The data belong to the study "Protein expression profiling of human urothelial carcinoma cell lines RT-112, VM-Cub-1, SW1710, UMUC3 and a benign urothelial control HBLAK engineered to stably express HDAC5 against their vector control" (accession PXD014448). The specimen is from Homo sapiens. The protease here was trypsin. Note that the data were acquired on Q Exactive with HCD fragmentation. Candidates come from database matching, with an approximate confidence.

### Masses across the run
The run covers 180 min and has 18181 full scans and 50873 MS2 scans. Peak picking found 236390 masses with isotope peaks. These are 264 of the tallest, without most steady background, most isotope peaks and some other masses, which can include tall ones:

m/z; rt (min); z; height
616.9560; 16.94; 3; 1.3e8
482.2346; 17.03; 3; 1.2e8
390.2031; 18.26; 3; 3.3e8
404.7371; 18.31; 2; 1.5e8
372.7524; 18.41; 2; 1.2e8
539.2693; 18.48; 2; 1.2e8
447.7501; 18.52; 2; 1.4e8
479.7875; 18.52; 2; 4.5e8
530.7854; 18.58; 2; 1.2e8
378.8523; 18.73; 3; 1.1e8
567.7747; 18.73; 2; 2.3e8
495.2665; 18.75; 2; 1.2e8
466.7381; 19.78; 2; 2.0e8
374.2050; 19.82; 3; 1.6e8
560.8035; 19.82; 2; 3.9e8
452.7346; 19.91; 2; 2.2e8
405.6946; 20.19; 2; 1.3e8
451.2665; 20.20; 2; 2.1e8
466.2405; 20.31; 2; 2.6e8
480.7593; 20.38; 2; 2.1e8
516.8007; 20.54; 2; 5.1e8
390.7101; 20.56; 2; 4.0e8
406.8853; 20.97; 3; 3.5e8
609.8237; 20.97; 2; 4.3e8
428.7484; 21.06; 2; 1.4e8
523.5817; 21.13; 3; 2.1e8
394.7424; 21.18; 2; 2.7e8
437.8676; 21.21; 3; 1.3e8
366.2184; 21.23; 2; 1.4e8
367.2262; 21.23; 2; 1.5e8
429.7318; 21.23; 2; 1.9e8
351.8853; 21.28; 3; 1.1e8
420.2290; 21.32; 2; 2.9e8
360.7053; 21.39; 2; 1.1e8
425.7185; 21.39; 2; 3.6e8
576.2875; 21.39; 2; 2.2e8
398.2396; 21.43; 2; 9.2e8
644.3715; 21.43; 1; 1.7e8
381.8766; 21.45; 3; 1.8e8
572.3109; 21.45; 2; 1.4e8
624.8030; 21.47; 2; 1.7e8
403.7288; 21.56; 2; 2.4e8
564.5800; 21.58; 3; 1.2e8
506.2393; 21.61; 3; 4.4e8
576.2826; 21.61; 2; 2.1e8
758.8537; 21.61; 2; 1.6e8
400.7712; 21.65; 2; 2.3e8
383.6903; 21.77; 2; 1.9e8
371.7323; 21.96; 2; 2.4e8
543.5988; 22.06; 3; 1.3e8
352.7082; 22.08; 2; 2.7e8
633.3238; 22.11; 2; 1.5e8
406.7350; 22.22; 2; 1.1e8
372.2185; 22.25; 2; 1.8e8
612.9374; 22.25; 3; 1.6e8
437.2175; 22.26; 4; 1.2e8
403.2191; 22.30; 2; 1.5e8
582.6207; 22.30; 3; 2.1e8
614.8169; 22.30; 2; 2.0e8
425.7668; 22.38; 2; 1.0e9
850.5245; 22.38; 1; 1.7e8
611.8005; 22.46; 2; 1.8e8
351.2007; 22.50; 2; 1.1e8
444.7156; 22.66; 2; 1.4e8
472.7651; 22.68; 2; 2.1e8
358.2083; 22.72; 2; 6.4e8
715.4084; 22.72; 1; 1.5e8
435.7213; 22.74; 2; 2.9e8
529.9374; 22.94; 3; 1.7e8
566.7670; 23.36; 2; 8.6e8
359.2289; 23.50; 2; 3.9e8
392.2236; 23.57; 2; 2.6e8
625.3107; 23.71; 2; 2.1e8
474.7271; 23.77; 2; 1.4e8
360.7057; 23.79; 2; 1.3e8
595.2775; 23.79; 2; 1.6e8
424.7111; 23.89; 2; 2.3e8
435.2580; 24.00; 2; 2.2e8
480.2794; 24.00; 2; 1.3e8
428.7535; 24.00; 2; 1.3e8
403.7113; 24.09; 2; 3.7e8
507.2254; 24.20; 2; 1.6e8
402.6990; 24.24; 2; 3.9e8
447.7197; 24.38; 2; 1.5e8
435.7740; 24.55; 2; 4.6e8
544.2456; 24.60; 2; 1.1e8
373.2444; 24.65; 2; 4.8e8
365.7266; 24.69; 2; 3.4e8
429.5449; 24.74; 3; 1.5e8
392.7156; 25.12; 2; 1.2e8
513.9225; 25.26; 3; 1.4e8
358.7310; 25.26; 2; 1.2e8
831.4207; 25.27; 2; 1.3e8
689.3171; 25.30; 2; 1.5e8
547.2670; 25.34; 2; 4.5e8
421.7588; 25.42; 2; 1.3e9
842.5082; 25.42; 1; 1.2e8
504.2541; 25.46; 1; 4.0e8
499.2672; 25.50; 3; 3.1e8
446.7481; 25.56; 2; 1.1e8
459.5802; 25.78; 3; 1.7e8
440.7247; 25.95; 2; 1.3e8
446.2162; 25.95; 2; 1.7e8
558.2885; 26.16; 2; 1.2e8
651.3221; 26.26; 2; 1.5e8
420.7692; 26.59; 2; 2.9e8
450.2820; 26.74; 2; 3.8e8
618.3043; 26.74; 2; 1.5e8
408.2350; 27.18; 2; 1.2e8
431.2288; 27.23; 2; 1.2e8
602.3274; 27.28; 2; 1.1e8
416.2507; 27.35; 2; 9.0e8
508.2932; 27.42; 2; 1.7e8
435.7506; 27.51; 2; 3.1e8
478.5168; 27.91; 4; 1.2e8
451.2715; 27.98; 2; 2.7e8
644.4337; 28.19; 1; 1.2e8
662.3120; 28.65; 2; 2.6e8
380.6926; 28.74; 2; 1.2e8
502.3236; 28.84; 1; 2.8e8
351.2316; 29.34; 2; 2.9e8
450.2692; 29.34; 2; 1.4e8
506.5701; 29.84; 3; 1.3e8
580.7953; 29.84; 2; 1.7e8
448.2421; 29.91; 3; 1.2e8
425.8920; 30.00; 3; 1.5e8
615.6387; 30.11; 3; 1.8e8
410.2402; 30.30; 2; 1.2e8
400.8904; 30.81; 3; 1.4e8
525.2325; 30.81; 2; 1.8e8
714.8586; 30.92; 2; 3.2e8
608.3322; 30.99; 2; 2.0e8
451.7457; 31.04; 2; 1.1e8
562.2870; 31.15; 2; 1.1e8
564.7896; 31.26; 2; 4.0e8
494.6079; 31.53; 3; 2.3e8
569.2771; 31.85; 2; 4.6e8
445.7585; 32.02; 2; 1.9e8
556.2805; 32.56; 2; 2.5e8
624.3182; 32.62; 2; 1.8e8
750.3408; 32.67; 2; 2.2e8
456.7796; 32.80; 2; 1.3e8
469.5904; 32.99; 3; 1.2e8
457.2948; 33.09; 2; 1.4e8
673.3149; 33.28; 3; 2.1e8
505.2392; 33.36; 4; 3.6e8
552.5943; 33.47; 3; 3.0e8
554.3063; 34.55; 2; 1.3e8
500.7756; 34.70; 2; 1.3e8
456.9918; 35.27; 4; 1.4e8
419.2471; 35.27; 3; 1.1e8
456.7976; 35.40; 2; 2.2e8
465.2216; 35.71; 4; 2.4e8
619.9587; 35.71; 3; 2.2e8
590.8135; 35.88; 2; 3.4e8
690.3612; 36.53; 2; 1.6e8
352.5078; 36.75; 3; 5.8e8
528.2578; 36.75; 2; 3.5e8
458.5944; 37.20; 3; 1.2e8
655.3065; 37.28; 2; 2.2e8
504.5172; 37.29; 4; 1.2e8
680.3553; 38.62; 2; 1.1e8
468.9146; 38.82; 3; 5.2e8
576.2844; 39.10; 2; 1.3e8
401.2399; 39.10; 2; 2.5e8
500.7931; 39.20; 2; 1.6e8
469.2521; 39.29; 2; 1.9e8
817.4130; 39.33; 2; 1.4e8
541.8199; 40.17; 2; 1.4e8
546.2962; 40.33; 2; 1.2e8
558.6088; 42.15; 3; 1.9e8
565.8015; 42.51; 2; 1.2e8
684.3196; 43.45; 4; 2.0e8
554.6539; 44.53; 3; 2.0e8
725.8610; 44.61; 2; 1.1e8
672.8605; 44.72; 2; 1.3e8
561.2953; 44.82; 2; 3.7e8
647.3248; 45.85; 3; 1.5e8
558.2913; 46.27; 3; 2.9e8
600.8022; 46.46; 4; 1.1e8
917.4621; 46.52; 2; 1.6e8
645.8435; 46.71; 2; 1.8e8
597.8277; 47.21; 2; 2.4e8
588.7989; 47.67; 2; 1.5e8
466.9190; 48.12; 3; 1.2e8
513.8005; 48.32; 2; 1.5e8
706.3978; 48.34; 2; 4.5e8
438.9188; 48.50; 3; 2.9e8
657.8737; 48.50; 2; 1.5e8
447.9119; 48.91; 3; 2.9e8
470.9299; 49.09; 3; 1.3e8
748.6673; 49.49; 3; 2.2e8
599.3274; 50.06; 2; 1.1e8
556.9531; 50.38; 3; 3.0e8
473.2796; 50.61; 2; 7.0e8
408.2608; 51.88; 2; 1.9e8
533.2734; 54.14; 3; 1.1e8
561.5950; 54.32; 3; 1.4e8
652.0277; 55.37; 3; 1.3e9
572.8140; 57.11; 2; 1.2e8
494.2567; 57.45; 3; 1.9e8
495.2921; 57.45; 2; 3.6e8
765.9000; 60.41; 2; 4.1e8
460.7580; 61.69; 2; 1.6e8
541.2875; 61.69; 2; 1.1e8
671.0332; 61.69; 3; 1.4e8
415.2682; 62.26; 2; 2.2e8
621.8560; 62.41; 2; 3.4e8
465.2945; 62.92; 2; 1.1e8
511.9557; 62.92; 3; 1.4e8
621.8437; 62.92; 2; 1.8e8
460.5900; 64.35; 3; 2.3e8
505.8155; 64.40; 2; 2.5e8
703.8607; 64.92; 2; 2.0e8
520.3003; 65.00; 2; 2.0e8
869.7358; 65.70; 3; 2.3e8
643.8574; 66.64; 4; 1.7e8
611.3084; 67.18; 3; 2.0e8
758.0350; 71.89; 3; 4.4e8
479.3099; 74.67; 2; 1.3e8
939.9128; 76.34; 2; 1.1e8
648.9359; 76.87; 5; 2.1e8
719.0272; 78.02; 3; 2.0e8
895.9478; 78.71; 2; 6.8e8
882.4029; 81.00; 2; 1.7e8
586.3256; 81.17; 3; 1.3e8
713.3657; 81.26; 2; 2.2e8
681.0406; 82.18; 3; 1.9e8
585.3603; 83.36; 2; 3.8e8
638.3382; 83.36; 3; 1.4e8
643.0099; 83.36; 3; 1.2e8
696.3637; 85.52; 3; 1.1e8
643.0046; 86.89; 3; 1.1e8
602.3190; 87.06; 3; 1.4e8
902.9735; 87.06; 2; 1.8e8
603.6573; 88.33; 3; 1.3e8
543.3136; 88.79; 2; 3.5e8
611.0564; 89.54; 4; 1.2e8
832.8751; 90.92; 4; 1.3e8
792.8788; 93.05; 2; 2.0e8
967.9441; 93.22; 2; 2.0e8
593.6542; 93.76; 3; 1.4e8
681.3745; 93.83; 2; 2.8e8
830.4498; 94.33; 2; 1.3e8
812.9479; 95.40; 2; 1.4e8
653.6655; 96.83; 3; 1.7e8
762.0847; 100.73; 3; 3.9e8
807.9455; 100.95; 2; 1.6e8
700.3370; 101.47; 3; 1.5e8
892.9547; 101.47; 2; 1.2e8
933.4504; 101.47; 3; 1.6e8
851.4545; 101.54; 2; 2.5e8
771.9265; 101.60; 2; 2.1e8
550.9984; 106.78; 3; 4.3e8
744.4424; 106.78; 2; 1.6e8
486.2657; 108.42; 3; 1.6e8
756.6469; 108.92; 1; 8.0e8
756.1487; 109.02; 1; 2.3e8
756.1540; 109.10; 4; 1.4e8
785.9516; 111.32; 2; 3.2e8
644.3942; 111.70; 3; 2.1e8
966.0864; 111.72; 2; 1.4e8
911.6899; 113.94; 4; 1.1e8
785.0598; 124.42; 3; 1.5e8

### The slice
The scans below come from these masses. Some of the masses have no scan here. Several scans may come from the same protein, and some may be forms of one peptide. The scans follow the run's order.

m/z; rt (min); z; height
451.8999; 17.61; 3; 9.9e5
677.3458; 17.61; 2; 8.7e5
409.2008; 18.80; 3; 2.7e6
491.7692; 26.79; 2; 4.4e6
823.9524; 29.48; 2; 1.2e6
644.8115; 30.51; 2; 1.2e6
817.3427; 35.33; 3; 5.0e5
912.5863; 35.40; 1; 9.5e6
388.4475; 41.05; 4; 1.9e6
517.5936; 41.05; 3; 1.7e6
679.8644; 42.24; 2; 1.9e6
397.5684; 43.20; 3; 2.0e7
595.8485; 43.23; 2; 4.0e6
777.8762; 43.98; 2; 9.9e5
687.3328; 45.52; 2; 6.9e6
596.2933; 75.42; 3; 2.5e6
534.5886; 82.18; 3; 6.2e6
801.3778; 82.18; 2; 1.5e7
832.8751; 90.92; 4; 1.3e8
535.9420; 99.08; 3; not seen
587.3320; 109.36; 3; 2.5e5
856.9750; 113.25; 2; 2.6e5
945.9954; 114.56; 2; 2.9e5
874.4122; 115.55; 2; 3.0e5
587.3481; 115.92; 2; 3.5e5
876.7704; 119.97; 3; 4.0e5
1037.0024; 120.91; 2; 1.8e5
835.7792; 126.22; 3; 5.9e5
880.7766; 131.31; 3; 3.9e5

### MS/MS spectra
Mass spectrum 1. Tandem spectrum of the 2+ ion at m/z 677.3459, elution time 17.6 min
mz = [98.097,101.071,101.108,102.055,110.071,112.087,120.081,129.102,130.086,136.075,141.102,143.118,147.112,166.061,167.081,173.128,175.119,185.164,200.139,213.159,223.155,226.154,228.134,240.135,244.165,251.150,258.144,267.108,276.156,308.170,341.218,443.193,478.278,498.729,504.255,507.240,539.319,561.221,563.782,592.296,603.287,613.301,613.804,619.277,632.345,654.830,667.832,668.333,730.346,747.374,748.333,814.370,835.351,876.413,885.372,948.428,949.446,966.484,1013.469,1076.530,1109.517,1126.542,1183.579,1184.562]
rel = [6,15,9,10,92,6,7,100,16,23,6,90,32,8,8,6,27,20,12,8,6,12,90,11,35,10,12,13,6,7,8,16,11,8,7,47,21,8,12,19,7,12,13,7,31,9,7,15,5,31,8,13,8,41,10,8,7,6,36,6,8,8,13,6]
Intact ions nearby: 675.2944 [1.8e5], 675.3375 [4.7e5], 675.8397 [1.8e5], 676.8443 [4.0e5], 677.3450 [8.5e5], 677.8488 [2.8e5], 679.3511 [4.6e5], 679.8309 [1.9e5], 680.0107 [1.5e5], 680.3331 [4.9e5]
Fragment assignments:
147.112 → y1
632.345 → y5
747.374 → y6
876.413 → y7
1013.469 → y8
507.240 → y8^2
563.782 → y9^2
1183.579 → y10
592.296 → y10^2
228.134 → b2
341.218 → b3
478.278 → b4
129.102 → y1-18
130.086 → y1-17
730.346 → y6-17
498.729 → y8-17^2
143.118 → a1
200.139 → a2
668.333 → p-18^2
223.155 → int(IH-28)
251.150 → int(IH)
267.108 → int(HE)
308.170 → int(GIH)
101.071 → immonium Q
101.108 → immonium K
102.055 → immonium E
110.071 → immonium H
112.087 → immonium R-17
Peptide: [Carbamidomethyl]-LGIHEDSQNRK, 0.90
From: Heat shock protein HSP 90-alpha (HSP90AA1, P07900)

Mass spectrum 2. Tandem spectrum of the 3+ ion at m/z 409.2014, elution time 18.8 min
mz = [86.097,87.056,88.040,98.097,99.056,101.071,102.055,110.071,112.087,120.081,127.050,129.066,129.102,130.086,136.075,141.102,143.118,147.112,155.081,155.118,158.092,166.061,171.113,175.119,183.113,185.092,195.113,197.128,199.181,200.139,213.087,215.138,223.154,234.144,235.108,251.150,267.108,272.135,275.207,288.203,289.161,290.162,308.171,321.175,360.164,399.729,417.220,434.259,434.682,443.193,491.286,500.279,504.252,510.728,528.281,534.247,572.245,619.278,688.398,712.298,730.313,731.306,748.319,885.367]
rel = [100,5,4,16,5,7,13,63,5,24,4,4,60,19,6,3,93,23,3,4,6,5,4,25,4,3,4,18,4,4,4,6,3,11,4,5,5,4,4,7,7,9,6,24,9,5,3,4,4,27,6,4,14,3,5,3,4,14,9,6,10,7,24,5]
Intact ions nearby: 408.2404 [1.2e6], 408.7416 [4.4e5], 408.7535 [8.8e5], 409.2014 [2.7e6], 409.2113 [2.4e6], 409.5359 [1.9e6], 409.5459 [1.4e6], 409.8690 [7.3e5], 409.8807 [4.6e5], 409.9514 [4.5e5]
Compared with scan 1, this peptide measures about 128.09 Da lighter. Shifted by that mass, divided by the ion's charge: that scan's y5 to 504.252 (y4 here), y6 to 619.278 (y5 here), y7 to 748.319 (y6 here), y8^2 to 443.193 (y7^2 here).
Fragment assignments:
175.119 → y1
289.161 → y2
417.220 → y3
504.252 → y4
619.278 → y5
748.319 → y6
443.193 → y7^2
171.113 → b1
158.092 → y1-17
272.135 → y2-17
730.313 → y6-18
434.682 → y7-17^2
143.118 → a1
200.139 → a2
223.154 → int(IH-28)
251.150 → int(IH)
267.108 → int(HE)
308.171 → int(GIH)
86.097 → immonium L/I
87.056 → immonium N
88.040 → immonium D
101.071 → immonium Q
102.055 → immonium E
110.071 → immonium H
112.087 → immonium R-17
Peptide: [Carbamidomethyl]-LGIHEDSQNR, 0.70
From: Heat shock protein HSP 90-alpha (HSP90AA1, P07900), if the peptide is right

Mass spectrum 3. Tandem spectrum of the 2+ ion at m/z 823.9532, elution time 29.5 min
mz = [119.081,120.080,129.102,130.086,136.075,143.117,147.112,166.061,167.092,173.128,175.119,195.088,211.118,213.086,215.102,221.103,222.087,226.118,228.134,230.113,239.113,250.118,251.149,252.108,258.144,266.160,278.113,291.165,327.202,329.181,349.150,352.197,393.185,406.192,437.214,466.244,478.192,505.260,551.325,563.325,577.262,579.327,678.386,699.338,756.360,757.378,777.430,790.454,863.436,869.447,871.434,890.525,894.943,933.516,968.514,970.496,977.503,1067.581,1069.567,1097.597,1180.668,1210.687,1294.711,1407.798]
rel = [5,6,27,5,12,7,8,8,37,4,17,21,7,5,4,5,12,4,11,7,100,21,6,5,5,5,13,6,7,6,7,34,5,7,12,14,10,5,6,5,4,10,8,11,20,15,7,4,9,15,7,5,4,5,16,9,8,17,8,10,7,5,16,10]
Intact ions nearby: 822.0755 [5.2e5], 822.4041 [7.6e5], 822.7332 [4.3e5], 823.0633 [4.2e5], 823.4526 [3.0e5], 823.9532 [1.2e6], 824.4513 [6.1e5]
Fragment assignments:
175.119 → y1
1097.597 → y9
1210.687 → y10
437.214 → b3
777.430 → b6
890.525 → b7
Peptide: [Carbamidomethyl]-ELHINLIPNKQDR, 0.20; or ELH[Carbamidomethyl]INLIPNKQDR, 0.15
These differ only in where the modification sits.
From: Heat shock protein HSP 90-alpha (HSP90AA1, P07900), if the peptide is right

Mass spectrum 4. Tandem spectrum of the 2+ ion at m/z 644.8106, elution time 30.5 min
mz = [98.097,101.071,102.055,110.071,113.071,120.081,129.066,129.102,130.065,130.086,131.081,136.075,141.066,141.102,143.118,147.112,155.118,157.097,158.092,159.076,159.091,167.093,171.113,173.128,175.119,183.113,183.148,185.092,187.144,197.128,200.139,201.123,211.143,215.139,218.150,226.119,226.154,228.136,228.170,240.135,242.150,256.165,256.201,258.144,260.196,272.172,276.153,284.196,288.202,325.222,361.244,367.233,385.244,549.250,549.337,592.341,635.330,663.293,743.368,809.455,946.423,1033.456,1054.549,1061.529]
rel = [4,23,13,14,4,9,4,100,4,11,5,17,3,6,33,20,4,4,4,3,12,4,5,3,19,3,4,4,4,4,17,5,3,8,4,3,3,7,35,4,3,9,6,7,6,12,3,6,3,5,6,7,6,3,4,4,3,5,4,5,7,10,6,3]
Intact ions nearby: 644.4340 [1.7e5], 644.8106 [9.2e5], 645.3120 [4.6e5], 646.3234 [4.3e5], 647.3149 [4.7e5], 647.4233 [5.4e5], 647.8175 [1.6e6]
Fragment assignments:
147.112 → y1
218.150 → y2
549.250 → y5
663.293 → y6
946.423 → y8
1033.456 → y9
157.097 → b1
256.165 → b2
130.086 → y1-17
200.139 → y2-18
201.123 → y2-17
129.102 → a1
228.170 → a2
102.055 → immonium E
159.091 → immonium W
Peptide: [Carbamidomethyl]-VVSPWNSEDAK, 0.90
From: Pyruvate dehydrogenase E1 component subunit beta, mitochondrial (PDHB, P11177)

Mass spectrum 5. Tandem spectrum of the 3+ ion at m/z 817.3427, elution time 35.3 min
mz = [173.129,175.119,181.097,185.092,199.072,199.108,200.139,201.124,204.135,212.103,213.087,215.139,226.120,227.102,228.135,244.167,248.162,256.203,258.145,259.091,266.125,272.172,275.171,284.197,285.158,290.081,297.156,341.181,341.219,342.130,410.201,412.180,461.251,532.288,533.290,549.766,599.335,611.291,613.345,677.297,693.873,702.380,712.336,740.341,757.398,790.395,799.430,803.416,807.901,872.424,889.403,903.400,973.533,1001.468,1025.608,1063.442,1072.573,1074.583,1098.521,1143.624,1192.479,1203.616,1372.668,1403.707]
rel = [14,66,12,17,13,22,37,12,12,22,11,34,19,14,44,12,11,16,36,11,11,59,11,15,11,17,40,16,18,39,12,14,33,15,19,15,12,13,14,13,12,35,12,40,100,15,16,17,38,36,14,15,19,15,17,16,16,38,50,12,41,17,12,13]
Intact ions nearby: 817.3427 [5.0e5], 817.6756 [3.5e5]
Fragment assignments:
275.171 → y2
461.251 → y3
532.288 → y4
757.398 → y6
872.424 → y7
1001.468 → y8
1098.521 → y9
549.766 → y9^2
212.103 → b2
611.291 → b5
740.341 → b6
903.400 → b7
1063.442 → b8
1192.479 → b9
258.145 → y2-17
297.156 → int(PQA)
342.130 → int(PED)
412.180 → int(DPQA)
Peptide: [Carbamidomethyl]-GPVYHEYC[Carbamidomethyl]EC[Carbamidomethyl]PEDPQAWQK, 0.60
From: Protein O-glucosyltransferase 3 (POGLUT3, Q7Z4H8), if the peptide is right

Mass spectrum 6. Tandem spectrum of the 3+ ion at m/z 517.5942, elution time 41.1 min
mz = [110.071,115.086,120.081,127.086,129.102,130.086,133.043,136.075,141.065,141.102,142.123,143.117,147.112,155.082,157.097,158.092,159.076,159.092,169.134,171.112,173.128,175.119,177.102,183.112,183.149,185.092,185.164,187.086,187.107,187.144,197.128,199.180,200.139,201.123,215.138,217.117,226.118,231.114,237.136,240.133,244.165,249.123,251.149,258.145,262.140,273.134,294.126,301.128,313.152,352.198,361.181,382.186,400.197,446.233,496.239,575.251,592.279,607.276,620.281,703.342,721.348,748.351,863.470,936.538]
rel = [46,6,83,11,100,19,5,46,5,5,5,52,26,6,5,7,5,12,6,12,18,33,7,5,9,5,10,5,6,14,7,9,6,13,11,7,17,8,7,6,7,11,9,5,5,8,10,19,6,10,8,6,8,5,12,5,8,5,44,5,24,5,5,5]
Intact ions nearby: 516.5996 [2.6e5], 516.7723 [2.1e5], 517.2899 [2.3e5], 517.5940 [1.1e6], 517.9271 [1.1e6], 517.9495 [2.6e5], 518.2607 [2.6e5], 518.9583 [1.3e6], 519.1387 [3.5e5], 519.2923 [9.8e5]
Fragment assignments:
147.112 → y1
262.140 → y2
496.239 → y4
721.348 → y6
361.181 → y6^2
301.128 → b2
400.197 → b3
620.281 → b5
129.102 → y1-18
130.086 → y1-17
607.276 → y5-17
703.342 → y6-18
382.186 → b3-18
273.134 → a2
127.086 → int(GP-28)
155.082 → int(GP)
226.118 → int(PQ)
313.152 → int(PQS)
110.071 → immonium H
120.081 → immonium F
136.075 → immonium Y
Peptide: HYVYGPLPQSFDK, 0.99
From: Cytochrome c oxidase subunit 4 isoform 1, mitochondrial (COX4I1, P13073)

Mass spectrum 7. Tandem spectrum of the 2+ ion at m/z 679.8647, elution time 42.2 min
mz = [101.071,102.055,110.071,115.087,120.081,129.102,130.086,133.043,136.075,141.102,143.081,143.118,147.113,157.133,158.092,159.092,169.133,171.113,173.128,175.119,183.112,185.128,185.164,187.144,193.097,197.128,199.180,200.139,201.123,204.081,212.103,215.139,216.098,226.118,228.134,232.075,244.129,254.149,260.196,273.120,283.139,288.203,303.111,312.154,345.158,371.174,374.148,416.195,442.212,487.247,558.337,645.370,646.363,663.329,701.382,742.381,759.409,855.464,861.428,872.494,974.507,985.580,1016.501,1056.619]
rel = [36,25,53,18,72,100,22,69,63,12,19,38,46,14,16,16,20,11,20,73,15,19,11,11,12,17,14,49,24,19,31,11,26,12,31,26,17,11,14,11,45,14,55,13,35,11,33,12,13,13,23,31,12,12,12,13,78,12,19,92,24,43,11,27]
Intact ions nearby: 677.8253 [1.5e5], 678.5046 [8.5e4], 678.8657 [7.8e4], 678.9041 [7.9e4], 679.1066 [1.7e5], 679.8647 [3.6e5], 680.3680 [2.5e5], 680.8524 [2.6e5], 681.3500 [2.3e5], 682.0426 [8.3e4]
Fragment assignments:
175.119 → y1
288.203 → y2
558.337 → y6
645.370 → y7
759.409 → y8
872.494 → y9
985.580 → y10
1056.619 → y11
143.081 → b2
303.111 → b3
374.148 → b4
158.092 → y1-17
742.381 → y8-17
855.464 → y9-17
115.087 → a2
345.158 → int(C[Carbamidomethyl]AL)
416.195 → int(AC[Carbamidomethyl]AL)
133.043 → immonium C(cam)
Peptide: AAC[Carbamidomethyl]ALLNSGGGVIR, 0.99
From: Schlafen family member 11 (SLFN11, Q7Z7L1)

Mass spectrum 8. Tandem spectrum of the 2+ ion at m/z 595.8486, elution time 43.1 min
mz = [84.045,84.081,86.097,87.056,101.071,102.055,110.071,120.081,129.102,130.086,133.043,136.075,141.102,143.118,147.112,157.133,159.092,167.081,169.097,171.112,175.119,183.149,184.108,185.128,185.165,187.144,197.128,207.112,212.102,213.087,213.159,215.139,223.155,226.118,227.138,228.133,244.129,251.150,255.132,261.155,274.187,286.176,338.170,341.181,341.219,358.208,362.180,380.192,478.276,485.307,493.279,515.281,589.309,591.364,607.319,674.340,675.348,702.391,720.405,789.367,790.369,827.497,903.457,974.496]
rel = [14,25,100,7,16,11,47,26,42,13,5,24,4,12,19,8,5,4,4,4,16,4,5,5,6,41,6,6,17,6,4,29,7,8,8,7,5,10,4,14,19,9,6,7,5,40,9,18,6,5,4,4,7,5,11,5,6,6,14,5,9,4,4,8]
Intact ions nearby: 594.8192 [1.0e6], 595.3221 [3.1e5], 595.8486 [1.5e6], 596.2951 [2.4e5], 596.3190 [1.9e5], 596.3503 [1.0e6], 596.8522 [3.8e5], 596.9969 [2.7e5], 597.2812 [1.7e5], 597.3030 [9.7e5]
Fragment assignments:
147.112 → y1
261.155 → y2
358.208 → y3
380.192 → b3
493.279 → b4
607.319 → b5
720.405 → b6
129.102 → y1-18
130.086 → y1-17
244.129 → y2-17
341.181 → y3-17
362.180 → b3-18
589.309 → b5-18
702.391 → b6-18
102.055 → a1
215.139 → a2
184.108 → int(PN-28)
212.102 → int(PN)
223.155 → int(LH-28)
228.133 → int(IN)
251.150 → int(LH)
341.219 → int(INL)
478.276 → int(LHIN)
84.045 → immonium E-18
84.081 → immonium K-17
86.097 → immonium L/I
87.056 → immonium N
110.071 → immonium H
Peptide: ELHINLIPNK, 0.99
From: Heat shock protein HSP 90-alpha (HSP90AA1, P07900) (or a close relative)

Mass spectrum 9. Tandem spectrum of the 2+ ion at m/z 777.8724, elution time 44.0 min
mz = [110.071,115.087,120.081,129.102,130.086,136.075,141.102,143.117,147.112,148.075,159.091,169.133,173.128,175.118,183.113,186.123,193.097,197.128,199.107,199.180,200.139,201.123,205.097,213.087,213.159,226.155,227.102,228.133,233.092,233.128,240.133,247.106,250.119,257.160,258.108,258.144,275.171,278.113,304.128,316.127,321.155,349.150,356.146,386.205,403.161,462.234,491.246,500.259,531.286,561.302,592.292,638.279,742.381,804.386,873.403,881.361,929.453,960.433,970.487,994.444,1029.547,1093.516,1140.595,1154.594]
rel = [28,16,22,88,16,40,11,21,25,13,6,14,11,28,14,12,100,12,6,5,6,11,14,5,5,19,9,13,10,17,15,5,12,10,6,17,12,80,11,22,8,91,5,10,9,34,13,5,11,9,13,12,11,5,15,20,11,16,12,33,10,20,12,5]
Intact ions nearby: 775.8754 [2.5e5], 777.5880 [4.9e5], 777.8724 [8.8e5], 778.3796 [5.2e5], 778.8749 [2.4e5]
Fragment assignments:
147.112 → y1
275.171 → y2
491.246 → y4
592.292 → y5
881.361 → y7
994.444 → y8
1093.516 → y9
278.113 → b2
349.150 → b3
462.234 → b4
561.302 → b5
129.102 → y1-18
130.086 → y1-17
257.160 → y2-18
258.144 → y2-17
386.205 → y3-18
193.097 → a1
250.119 → a2
321.155 → a3
213.159 → int(LV)
258.108 → int(EQ)
403.161 → int(IC[Carbamidomethyl]E)
136.075 → immonium Y
Peptide: [Carbamidomethyl]-YGALVIC[Carbamidomethyl]ETSEQK, 0.75
From: Elongation factor Ts, mitochondrial (TSFM, P43897), if the peptide is right

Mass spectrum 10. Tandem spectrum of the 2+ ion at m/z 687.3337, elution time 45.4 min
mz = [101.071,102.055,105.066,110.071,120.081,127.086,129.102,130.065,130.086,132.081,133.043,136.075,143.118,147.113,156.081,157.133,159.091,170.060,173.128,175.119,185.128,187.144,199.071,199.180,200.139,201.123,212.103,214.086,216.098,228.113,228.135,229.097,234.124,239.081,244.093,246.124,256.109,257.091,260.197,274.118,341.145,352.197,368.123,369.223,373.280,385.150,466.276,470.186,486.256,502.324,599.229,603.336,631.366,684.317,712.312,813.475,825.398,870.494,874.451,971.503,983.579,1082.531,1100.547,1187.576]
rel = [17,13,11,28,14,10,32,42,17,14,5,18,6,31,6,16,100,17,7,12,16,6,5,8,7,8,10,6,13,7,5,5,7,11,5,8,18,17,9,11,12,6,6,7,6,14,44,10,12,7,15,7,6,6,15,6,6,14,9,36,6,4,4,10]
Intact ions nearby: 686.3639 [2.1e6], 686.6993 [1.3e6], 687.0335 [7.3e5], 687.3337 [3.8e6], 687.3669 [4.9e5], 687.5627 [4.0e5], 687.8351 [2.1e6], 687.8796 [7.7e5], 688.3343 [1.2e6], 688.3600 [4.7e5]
Fragment assignments:
147.113 → y1
260.197 → y2
373.280 → y3
502.324 → y4
631.366 → y5
874.451 → y7
971.503 → y8
486.256 → y8^2
1100.547 → y9
1187.576 → y10
274.118 → b2
129.102 → y1-18
130.086 → y1-17
1082.531 → y9-18
256.109 → b2-18
385.150 → b3-18
246.124 → a2
341.145 → int(EPN)
470.186 → int(EPNE)
599.229 → int(PNEEE)
712.312 → int(PNEEEL)
102.055 → immonium E
159.091 → immonium W
Peptide: WSEPNEEELIK, 0.99
From: Flap endonuclease 1 (FEN1, P39748)
Another precursor seems to contribute: LASQGDSISSQLGPIHPPPR, charge 3, m/z 686.36; its peaks: y1 175.119, b2 185.128, y3 369.223, y4 466.276, y5 603.336, y7 813.475, y8 870.494, y9 983.579

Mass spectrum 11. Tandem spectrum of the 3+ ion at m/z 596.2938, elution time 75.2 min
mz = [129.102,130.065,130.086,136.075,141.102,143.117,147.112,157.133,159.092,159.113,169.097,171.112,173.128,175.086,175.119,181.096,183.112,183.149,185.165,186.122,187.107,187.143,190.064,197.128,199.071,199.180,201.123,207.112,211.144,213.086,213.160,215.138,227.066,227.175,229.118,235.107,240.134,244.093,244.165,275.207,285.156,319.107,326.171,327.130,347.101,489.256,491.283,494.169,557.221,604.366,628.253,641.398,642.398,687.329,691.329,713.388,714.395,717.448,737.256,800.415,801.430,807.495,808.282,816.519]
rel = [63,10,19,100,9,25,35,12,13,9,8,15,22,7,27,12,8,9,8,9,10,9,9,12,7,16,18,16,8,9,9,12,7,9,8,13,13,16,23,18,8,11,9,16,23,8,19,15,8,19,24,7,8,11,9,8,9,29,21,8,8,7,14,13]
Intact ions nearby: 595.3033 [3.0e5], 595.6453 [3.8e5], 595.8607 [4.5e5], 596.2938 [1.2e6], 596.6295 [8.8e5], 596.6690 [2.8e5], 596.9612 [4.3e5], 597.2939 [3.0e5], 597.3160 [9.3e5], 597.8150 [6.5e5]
Fragment assignments:
147.112 → y1
275.207 → y2
491.283 → y4
604.366 → y5
717.448 → y6
816.519 → y7
347.101 → b2
494.169 → b3
737.256 → b5
808.282 → b6
129.102 → y1-18
130.086 → y1-17
190.064 → a1
319.107 → a2
136.075 → immonium Y
Peptide: [Carbamidomethyl]-C[Carbamidomethyl]EFQDAYVLLSEKK, 0.75
From: 60 kDa heat shock protein, mitochondrial (HSPD1, P10809), if the peptide is right

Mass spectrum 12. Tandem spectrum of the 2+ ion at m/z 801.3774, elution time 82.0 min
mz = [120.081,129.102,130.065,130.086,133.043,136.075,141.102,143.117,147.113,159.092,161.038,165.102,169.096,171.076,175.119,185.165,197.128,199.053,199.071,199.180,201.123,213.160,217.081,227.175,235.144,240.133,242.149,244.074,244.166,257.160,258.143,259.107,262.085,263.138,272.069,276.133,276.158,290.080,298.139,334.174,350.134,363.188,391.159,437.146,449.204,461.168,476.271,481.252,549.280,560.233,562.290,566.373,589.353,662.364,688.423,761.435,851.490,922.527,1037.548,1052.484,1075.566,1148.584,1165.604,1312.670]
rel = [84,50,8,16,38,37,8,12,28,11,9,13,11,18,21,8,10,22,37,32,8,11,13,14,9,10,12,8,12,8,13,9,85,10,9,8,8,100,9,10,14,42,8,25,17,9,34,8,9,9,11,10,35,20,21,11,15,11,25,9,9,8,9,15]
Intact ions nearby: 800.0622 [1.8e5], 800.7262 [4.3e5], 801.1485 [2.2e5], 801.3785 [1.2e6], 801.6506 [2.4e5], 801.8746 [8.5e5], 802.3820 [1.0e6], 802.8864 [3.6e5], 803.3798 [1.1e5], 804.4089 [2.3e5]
Fragment assignments:
147.113 → y1
276.158 → y2
363.188 → y3
476.271 → y4
589.353 → y5
688.423 → y6
851.490 → y7
922.527 → y8
1037.548 → y9
1165.604 → y10
1312.670 → y11
290.080 → b2
437.146 → b3
129.102 → y1-18
130.086 → y1-17
258.143 → y2-18
1148.584 → y10-17
272.069 → b2-18
133.043 → a1
262.085 → a2
185.165 → int(VL-28)
199.071 → int(SE-18)
199.180 → int(LL-28)
201.123 → int(LS)
213.160 → int(VL)
217.081 → int(SE)
227.175 → int(LL)
235.144 → int(YV-28)
263.138 → int(YV)
276.133 → int(FQ)
334.174 → int(AYV)
350.134 → int(DAY)
391.159 → int(FQD)
449.204 → int(DAYV)
120.081 → immonium F
136.075 → immonium Y
Peptide: C[Carbamidomethyl]EFQDAYVLLSEK, 0.99
From: 60 kDa heat shock protein, mitochondrial (HSPD1, P10809)

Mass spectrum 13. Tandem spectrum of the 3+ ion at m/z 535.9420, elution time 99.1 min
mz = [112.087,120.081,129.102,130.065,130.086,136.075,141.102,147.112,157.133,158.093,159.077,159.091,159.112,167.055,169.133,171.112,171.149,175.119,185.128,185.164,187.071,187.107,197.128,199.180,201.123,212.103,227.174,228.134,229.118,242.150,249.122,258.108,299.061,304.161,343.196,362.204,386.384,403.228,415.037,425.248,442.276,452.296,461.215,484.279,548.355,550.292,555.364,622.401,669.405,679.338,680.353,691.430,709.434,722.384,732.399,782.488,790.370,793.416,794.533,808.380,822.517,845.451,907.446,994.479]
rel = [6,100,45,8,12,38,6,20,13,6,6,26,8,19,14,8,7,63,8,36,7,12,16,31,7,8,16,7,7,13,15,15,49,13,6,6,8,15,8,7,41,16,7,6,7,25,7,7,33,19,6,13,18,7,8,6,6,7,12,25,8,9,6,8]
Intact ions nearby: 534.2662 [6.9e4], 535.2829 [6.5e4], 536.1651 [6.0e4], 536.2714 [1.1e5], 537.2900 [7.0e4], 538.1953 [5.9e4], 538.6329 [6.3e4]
Fragment assignments:
175.119 → y1
304.161 → y2
403.228 → y3
550.292 → y4
679.338 → y5
808.380 → y6
907.446 → y7
994.479 → y8
187.071 → b2
258.108 → b3
158.093 → y1-17
790.370 → y6-18
159.077 → a2
112.087 → immonium R-17
120.081 → immonium F
Peptide: ADALQLSVEEFVER, 0.99
From: Bifunctional arginine demethylase and lysyl-hydroxylase JMJD6 (JMJD6, Q6NYC1)

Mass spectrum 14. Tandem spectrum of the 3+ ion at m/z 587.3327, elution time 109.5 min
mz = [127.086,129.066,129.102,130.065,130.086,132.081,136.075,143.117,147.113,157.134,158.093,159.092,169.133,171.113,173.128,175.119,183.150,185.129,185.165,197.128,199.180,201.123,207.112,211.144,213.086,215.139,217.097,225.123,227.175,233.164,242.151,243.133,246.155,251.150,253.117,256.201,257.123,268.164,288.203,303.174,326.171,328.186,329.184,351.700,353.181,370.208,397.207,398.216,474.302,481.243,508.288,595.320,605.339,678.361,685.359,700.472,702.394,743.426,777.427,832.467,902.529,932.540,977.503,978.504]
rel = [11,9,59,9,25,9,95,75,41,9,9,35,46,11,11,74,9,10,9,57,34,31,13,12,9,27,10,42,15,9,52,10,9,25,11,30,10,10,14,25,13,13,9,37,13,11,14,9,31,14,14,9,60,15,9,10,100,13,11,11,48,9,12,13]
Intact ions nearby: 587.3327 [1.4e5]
Fragment assignments:
175.119 → y1
288.203 → y2
508.288 → y4
605.339 → y5
303.174 → y5^2
702.394 → y6
351.700 → y6^2
243.133 → b2
158.093 → y1-17
225.123 → b2-18
353.181 → b3-18
481.243 → b4-18
215.139 → a2
370.208 → int(LQQ)
136.075 → immonium Y
Peptide: ELQQLLFSVPPGYLR, 0.90
From: Schlafen family member 11 (SLFN11, Q7Z7L1)

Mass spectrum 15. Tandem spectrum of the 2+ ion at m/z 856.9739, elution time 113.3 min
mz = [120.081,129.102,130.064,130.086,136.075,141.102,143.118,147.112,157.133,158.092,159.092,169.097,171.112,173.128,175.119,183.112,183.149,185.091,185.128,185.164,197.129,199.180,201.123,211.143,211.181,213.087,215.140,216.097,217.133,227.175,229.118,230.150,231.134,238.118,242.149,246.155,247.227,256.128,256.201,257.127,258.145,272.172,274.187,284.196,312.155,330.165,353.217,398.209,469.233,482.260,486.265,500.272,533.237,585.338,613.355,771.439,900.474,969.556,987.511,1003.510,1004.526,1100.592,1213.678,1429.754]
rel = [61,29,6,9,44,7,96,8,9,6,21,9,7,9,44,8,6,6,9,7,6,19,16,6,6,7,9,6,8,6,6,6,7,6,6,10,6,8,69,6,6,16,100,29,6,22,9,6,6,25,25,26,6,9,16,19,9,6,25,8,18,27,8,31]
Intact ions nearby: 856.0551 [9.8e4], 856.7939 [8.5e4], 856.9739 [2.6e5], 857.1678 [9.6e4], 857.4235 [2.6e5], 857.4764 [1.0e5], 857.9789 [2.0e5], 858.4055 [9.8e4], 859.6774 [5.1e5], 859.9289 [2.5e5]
Fragment assignments:
175.119 → y1
274.187 → y2
486.265 → y4
585.338 → y5
771.439 → y7
900.474 → y8
987.511 → y9
1100.592 → y10
1213.678 → y11
1429.754 → y13
171.112 → b1
284.196 → b2
500.272 → b4
613.355 → b5
158.092 → y1-17
353.217 → b3-18
482.260 → b4-18
143.118 → a1
256.201 → a2
173.128 → int(IS-28)
183.112 → int(IS-18)
185.091 → int(PD-28)
197.129 → int(VP)
199.180 → int(IL-28)
201.123 → int(IS)
213.087 → int(PD)
227.175 → int(IL)
312.155 → int(VPD)
330.165 → int(ISE)
Peptide: [Carbamidomethyl]-LISEILSESVVPDVR, 0.85
From: SWI/SNF-related matrix-associated actin-dependent regulator of chromatin subfamily E member 1 (SMARCE1, Q969G3)

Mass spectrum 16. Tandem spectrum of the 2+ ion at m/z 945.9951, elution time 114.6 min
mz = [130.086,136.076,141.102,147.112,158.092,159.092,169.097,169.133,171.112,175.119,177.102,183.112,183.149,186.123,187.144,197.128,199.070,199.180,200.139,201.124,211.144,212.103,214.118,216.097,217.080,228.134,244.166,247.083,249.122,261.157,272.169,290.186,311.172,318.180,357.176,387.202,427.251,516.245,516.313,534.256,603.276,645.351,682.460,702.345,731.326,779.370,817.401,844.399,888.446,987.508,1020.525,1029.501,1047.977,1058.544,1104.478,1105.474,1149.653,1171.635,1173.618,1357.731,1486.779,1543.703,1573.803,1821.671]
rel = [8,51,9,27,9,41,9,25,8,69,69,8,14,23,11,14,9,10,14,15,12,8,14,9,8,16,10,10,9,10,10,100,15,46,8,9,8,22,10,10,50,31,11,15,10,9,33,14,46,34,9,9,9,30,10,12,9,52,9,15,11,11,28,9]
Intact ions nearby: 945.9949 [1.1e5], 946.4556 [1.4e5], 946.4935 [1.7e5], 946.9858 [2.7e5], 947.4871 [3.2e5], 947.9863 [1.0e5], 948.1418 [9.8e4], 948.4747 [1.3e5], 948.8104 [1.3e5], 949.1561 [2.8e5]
Fragment assignments:
175.119 → y1
516.313 → y4
645.351 → y5
817.401 → y7
888.446 → y8
987.508 → y9
1058.544 → y10
1171.635 → y11
1357.731 → y13
1486.779 → y14
1573.803 → y15
318.180 → b2
534.256 → b4
158.092 → y1-17
387.202 → b3-18
516.245 → b4-18
603.276 → b5-18
702.345 → b6-18
177.102 → a1
290.186 → a2
171.112 → int(AV)
183.112 → int(LS-18)
199.070 → int(SE-18)
201.124 → int(LS)
217.080 → int(SE)
228.134 → int(VAG)
Peptide: [Carbamidomethyl]-FLSESVLAVAGDEEVIR, 0.70
From: p21-activated protein kinase-interacting protein 1 (PAK1IP1, Q9NWT1), if the peptide is right

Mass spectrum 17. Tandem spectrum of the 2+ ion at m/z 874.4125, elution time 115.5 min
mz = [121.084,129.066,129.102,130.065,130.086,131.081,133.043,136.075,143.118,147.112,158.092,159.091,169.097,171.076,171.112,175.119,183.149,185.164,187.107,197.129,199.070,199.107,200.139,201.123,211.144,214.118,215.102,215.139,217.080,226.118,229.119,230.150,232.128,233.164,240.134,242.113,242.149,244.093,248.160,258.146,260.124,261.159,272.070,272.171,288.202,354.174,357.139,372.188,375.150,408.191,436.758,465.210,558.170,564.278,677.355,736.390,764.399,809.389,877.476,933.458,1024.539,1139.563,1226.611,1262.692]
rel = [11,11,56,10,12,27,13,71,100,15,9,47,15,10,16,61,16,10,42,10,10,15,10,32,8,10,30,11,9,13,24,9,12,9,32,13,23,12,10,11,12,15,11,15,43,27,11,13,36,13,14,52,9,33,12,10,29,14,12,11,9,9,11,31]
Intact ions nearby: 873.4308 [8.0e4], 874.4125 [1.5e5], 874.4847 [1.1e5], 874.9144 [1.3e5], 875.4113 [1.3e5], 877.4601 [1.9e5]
Fragment assignments:
147.112 → y1
248.160 → y2
408.191 → y3
465.210 → y4
564.278 → y5
677.355 → y6
764.399 → y7
877.476 → y8
1024.539 → y9
1139.563 → y10
1226.611 → y11
260.124 → b2
375.150 → b3
129.102 → y1-18
130.086 → y1-17
230.150 → y2-18
242.113 → b2-18
357.139 → b3-18
131.081 → a1
232.128 → a2
133.043 → immonium C(cam)
Peptide: [Carbamidomethyl]-TTDFSDFLSIVGC[Carbamidomethyl]TK, 0.75
From: Cysteine and histidine-rich domain-containing protein 1 (CHORDC1, Q9UHD1), if the peptide is right

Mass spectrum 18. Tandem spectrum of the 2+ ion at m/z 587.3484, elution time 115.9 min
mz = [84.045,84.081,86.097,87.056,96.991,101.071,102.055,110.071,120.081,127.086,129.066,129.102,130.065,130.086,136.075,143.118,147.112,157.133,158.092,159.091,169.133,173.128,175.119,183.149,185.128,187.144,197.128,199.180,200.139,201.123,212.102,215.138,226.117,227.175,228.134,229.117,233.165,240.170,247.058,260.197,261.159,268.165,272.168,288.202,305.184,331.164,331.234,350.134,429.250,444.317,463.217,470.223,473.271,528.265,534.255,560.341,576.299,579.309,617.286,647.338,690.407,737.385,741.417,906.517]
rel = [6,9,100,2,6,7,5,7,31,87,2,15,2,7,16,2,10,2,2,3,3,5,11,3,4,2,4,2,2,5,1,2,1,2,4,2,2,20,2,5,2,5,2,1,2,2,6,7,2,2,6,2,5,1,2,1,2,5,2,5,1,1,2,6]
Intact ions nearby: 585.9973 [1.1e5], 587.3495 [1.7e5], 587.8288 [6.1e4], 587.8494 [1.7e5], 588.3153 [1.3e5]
Fragment assignments:
147.112 → y1
260.197 → y2
331.234 → y3
444.317 → y4
906.517 → y8
268.165 → b2
470.223 → b4
617.286 → b5
129.102 → y1-18
130.086 → y1-17
127.086 → a1
240.170 → a2
157.133 → int(LA-28)
173.128 → int(LS-28)
185.128 → int(LA)
199.180 → int(IL-28)
201.123 → int(LS)
227.175 → int(IL)
233.165 → int(FI-28)
261.159 → int(FI)
350.134 → int(SDF)
463.217 → int(LSDF)
84.081 → immonium K-17
86.097 → immonium L/I
120.081 → immonium F
Peptide: [Carbamidomethyl]-PLSDFILALK, 0.75
From: Mitochondrial chaperone BCS1 (BCS1L, Q9Y276), if the peptide is right

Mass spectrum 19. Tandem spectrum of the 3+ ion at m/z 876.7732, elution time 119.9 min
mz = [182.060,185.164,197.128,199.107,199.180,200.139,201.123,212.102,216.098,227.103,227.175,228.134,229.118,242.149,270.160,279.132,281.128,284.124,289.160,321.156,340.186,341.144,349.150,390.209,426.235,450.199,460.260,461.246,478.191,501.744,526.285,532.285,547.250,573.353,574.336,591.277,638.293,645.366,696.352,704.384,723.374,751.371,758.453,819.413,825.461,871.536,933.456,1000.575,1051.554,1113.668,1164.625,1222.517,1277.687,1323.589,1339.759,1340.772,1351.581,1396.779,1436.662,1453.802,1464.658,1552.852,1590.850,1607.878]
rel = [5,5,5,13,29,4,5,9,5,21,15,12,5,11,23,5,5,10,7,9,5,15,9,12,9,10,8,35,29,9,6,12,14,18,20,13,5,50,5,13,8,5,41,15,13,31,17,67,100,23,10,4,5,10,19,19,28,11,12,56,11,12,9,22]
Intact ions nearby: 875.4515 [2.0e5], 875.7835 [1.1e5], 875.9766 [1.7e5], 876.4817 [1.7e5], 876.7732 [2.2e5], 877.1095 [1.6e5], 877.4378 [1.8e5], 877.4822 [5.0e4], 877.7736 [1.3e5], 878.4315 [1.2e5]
Fragment assignments:
825.461 → y6
1051.554 → y8
526.285 → y8^2
1164.625 → y9
460.260 → b3
573.353 → b4
704.384 → b5
819.413 → b6
933.456 → b7
547.250 → b8^2
1222.517 → b9
1351.581 → b10
1464.658 → b11
532.285 → y4-17
645.366 → y5-17
1436.662 → a11
340.186 → int(IPE)
Peptide: [Carbamidomethyl]-RVFIMDNC[Carbamidomethyl]EELIPEYLNFIR, 0.60
From: Heat shock protein HSP 90-alpha (HSP90AA1, P07900), if the peptide is right

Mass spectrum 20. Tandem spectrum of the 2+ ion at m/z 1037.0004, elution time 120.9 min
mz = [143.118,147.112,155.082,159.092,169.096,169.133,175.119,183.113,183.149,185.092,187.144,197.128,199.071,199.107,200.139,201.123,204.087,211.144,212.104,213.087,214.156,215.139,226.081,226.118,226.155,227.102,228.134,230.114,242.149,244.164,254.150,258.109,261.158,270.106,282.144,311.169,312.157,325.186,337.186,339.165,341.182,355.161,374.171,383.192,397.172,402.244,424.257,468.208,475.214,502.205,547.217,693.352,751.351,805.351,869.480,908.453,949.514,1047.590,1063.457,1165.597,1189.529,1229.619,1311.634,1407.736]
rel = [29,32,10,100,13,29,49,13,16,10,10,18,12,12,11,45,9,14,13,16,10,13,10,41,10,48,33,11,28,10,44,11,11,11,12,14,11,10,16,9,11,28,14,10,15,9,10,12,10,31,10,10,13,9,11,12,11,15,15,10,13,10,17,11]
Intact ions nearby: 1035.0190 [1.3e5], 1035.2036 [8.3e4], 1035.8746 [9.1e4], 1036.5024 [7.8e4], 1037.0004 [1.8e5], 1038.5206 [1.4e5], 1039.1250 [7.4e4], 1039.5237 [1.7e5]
Fragment assignments: none made
Peptide: none found

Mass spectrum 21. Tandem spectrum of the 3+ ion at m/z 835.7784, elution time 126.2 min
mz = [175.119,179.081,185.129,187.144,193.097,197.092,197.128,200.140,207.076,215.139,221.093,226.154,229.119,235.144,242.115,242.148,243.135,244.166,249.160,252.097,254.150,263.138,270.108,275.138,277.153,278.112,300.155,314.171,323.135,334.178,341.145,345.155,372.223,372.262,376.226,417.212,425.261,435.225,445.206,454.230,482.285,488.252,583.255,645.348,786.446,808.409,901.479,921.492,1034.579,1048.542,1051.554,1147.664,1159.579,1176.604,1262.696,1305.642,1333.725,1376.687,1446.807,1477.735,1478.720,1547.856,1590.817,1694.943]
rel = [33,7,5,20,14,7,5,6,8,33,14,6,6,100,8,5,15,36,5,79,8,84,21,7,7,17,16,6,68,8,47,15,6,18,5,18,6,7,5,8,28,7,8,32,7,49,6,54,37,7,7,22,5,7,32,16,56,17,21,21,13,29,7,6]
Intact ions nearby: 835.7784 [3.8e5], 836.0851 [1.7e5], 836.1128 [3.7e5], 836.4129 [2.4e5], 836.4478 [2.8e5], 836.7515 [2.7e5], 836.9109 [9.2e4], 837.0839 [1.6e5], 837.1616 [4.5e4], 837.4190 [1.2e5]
Fragment assignments:
175.119 → y1
425.261 → y3
482.285 → y4
645.348 → y5
808.409 → y6
921.492 → y7
1034.579 → y8
1147.664 → y9
1262.696 → y10
1333.725 → y11
1446.807 → y12
1547.856 → y13
1694.943 → y14
263.138 → b2
376.226 → b3
235.144 → a2
185.129 → int(LA)
187.144 → int(LT-28)
193.097 → int(GY-28)
197.128 → int(LT-18)
215.139 → int(LT)
221.093 → int(GY)
229.119 → int(DI)
249.160 → int(YL-28)
277.153 → int(YL)
278.112 → int(YN)
300.155 → int(LAD)
334.178 → int(YGL)
435.225 → int(YLTG)
Peptide: VYLTGYNFTLADILLYYGLHR, 0.99
From: Eukaryotic translation elongation factor 1 epsilon-1 (EEF1E1, O43324)

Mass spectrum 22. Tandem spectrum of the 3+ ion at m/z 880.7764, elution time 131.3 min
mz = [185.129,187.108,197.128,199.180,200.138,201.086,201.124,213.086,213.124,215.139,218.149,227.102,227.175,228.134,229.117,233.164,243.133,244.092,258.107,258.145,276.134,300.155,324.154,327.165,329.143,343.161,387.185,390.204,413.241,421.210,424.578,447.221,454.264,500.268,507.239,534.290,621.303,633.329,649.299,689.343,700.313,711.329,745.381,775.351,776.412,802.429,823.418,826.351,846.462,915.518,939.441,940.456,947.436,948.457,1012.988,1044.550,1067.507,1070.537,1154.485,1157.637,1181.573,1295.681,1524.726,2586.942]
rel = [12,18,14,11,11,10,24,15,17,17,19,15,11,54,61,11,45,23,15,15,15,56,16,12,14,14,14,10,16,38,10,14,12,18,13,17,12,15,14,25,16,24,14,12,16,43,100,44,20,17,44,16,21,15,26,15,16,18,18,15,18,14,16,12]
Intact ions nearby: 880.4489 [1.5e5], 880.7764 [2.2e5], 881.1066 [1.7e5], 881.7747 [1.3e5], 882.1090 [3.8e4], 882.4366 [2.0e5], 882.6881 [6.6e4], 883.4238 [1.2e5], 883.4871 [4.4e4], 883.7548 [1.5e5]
Fragment assignments:
507.239 → y5
711.329 → y7
826.351 → y8
939.441 → y9
1181.573 → y11
1070.537 → y19^2
258.145 → b3
387.185 → b4
500.268 → b5
948.457 → y17-17^2
Peptide: SAVELVQEFLNDLNKLDGFGDSTK at M+1, 0.75; or SAVELVQEFLN[Deamidated]DLNKLDGFGDSTK, 0.15
Either deamidation, or the instrument picked a heavier isotope.
From: Protein zwilch homolog (ZWILCH, Q9H900)

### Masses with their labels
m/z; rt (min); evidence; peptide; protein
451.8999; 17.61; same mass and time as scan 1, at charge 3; [Carbamidomethyl]-LGIHEDSQNRK; HSP90AA1
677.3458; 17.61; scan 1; [Carbamidomethyl]-LGIHEDSQNRK; HSP90AA1
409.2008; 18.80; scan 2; [Carbamidomethyl]-LGIHEDSQNR (uncertain); HSP90AA1, if the peptide is right
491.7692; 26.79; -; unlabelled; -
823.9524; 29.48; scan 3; [Carbamidomethyl]-ELHINLIPNKQDR (only a guess); HSP90AA1, if the peptide is right
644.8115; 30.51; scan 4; [Carbamidomethyl]-VVSPWNSEDAK; PDHB
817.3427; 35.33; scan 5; [Carbamidomethyl]-GPVYHEYC[Carbamidomethyl]EC[Carbamidomethyl]PEDPQAWQK (uncertain); POGLUT3, if the peptide is right
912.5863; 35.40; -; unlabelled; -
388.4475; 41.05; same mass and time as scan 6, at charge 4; HYVYGPLPQSFDK; COX4I1
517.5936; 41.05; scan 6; HYVYGPLPQSFDK; COX4I1
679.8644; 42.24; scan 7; AAC[Carbamidomethyl]ALLNSGGGVIR; SLFN11
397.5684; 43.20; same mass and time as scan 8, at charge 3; ELHINLIPNK; HSP90AA1 (or a close relative)
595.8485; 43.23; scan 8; ELHINLIPNK; HSP90AA1 (or a close relative)
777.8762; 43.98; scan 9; [Carbamidomethyl]-YGALVIC[Carbamidomethyl]ETSEQK (uncertain); TSFM, if the peptide is right
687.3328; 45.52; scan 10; WSEPNEEELIK; FEN1
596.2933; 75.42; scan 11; [Carbamidomethyl]-C[Carbamidomethyl]EFQDAYVLLSEKK (uncertain); HSPD1, if the peptide is right
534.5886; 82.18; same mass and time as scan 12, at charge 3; C[Carbamidomethyl]EFQDAYVLLSEK; HSPD1
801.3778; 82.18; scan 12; C[Carbamidomethyl]EFQDAYVLLSEK; HSPD1
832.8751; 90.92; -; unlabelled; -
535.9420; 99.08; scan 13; ADALQLSVEEFVER; JMJD6
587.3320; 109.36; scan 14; ELQQLLFSVPPGYLR; SLFN11
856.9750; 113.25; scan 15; [Carbamidomethyl]-LISEILSESVVPDVR; SMARCE1
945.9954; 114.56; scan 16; [Carbamidomethyl]-FLSESVLAVAGDEEVIR (uncertain); PAK1IP1, if the peptide is right
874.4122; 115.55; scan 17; [Carbamidomethyl]-TTDFSDFLSIVGC[Carbamidomethyl]TK (uncertain); CHORDC1, if the peptide is right
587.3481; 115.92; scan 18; [Carbamidomethyl]-PLSDFILALK (uncertain); BCS1L, if the peptide is right
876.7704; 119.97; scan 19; [Carbamidomethyl]-RVFIMDNC[Carbamidomethyl]EELIPEYLNFIR (uncertain); HSP90AA1, if the peptide is right
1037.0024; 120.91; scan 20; unlabelled; -
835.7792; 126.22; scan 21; VYLTGYNFTLADILLYYGLHR; EEF1E1
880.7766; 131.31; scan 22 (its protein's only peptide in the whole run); SAVELVQEFLNDLNKLDGFGDSTK at M+1 (uncertain); ZWILCH (rests on one peptide)

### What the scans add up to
- Scans 1 and 8: 2 peptides of Heat shock protein HSP 90-alpha (HSP90AA1, P07900). These scans cover residues 75-84 and 447-457 of its 732 residues. 1 of the peptides could also come from a close relative. Scans 2, 3 and 19 may belong here too.
- Scans 7 and 14: 2 peptides of Schlafen family member 11 (SLFN11, Q7Z7L1). These scans cover residues 49-62 and 392-406 of its 901 residues.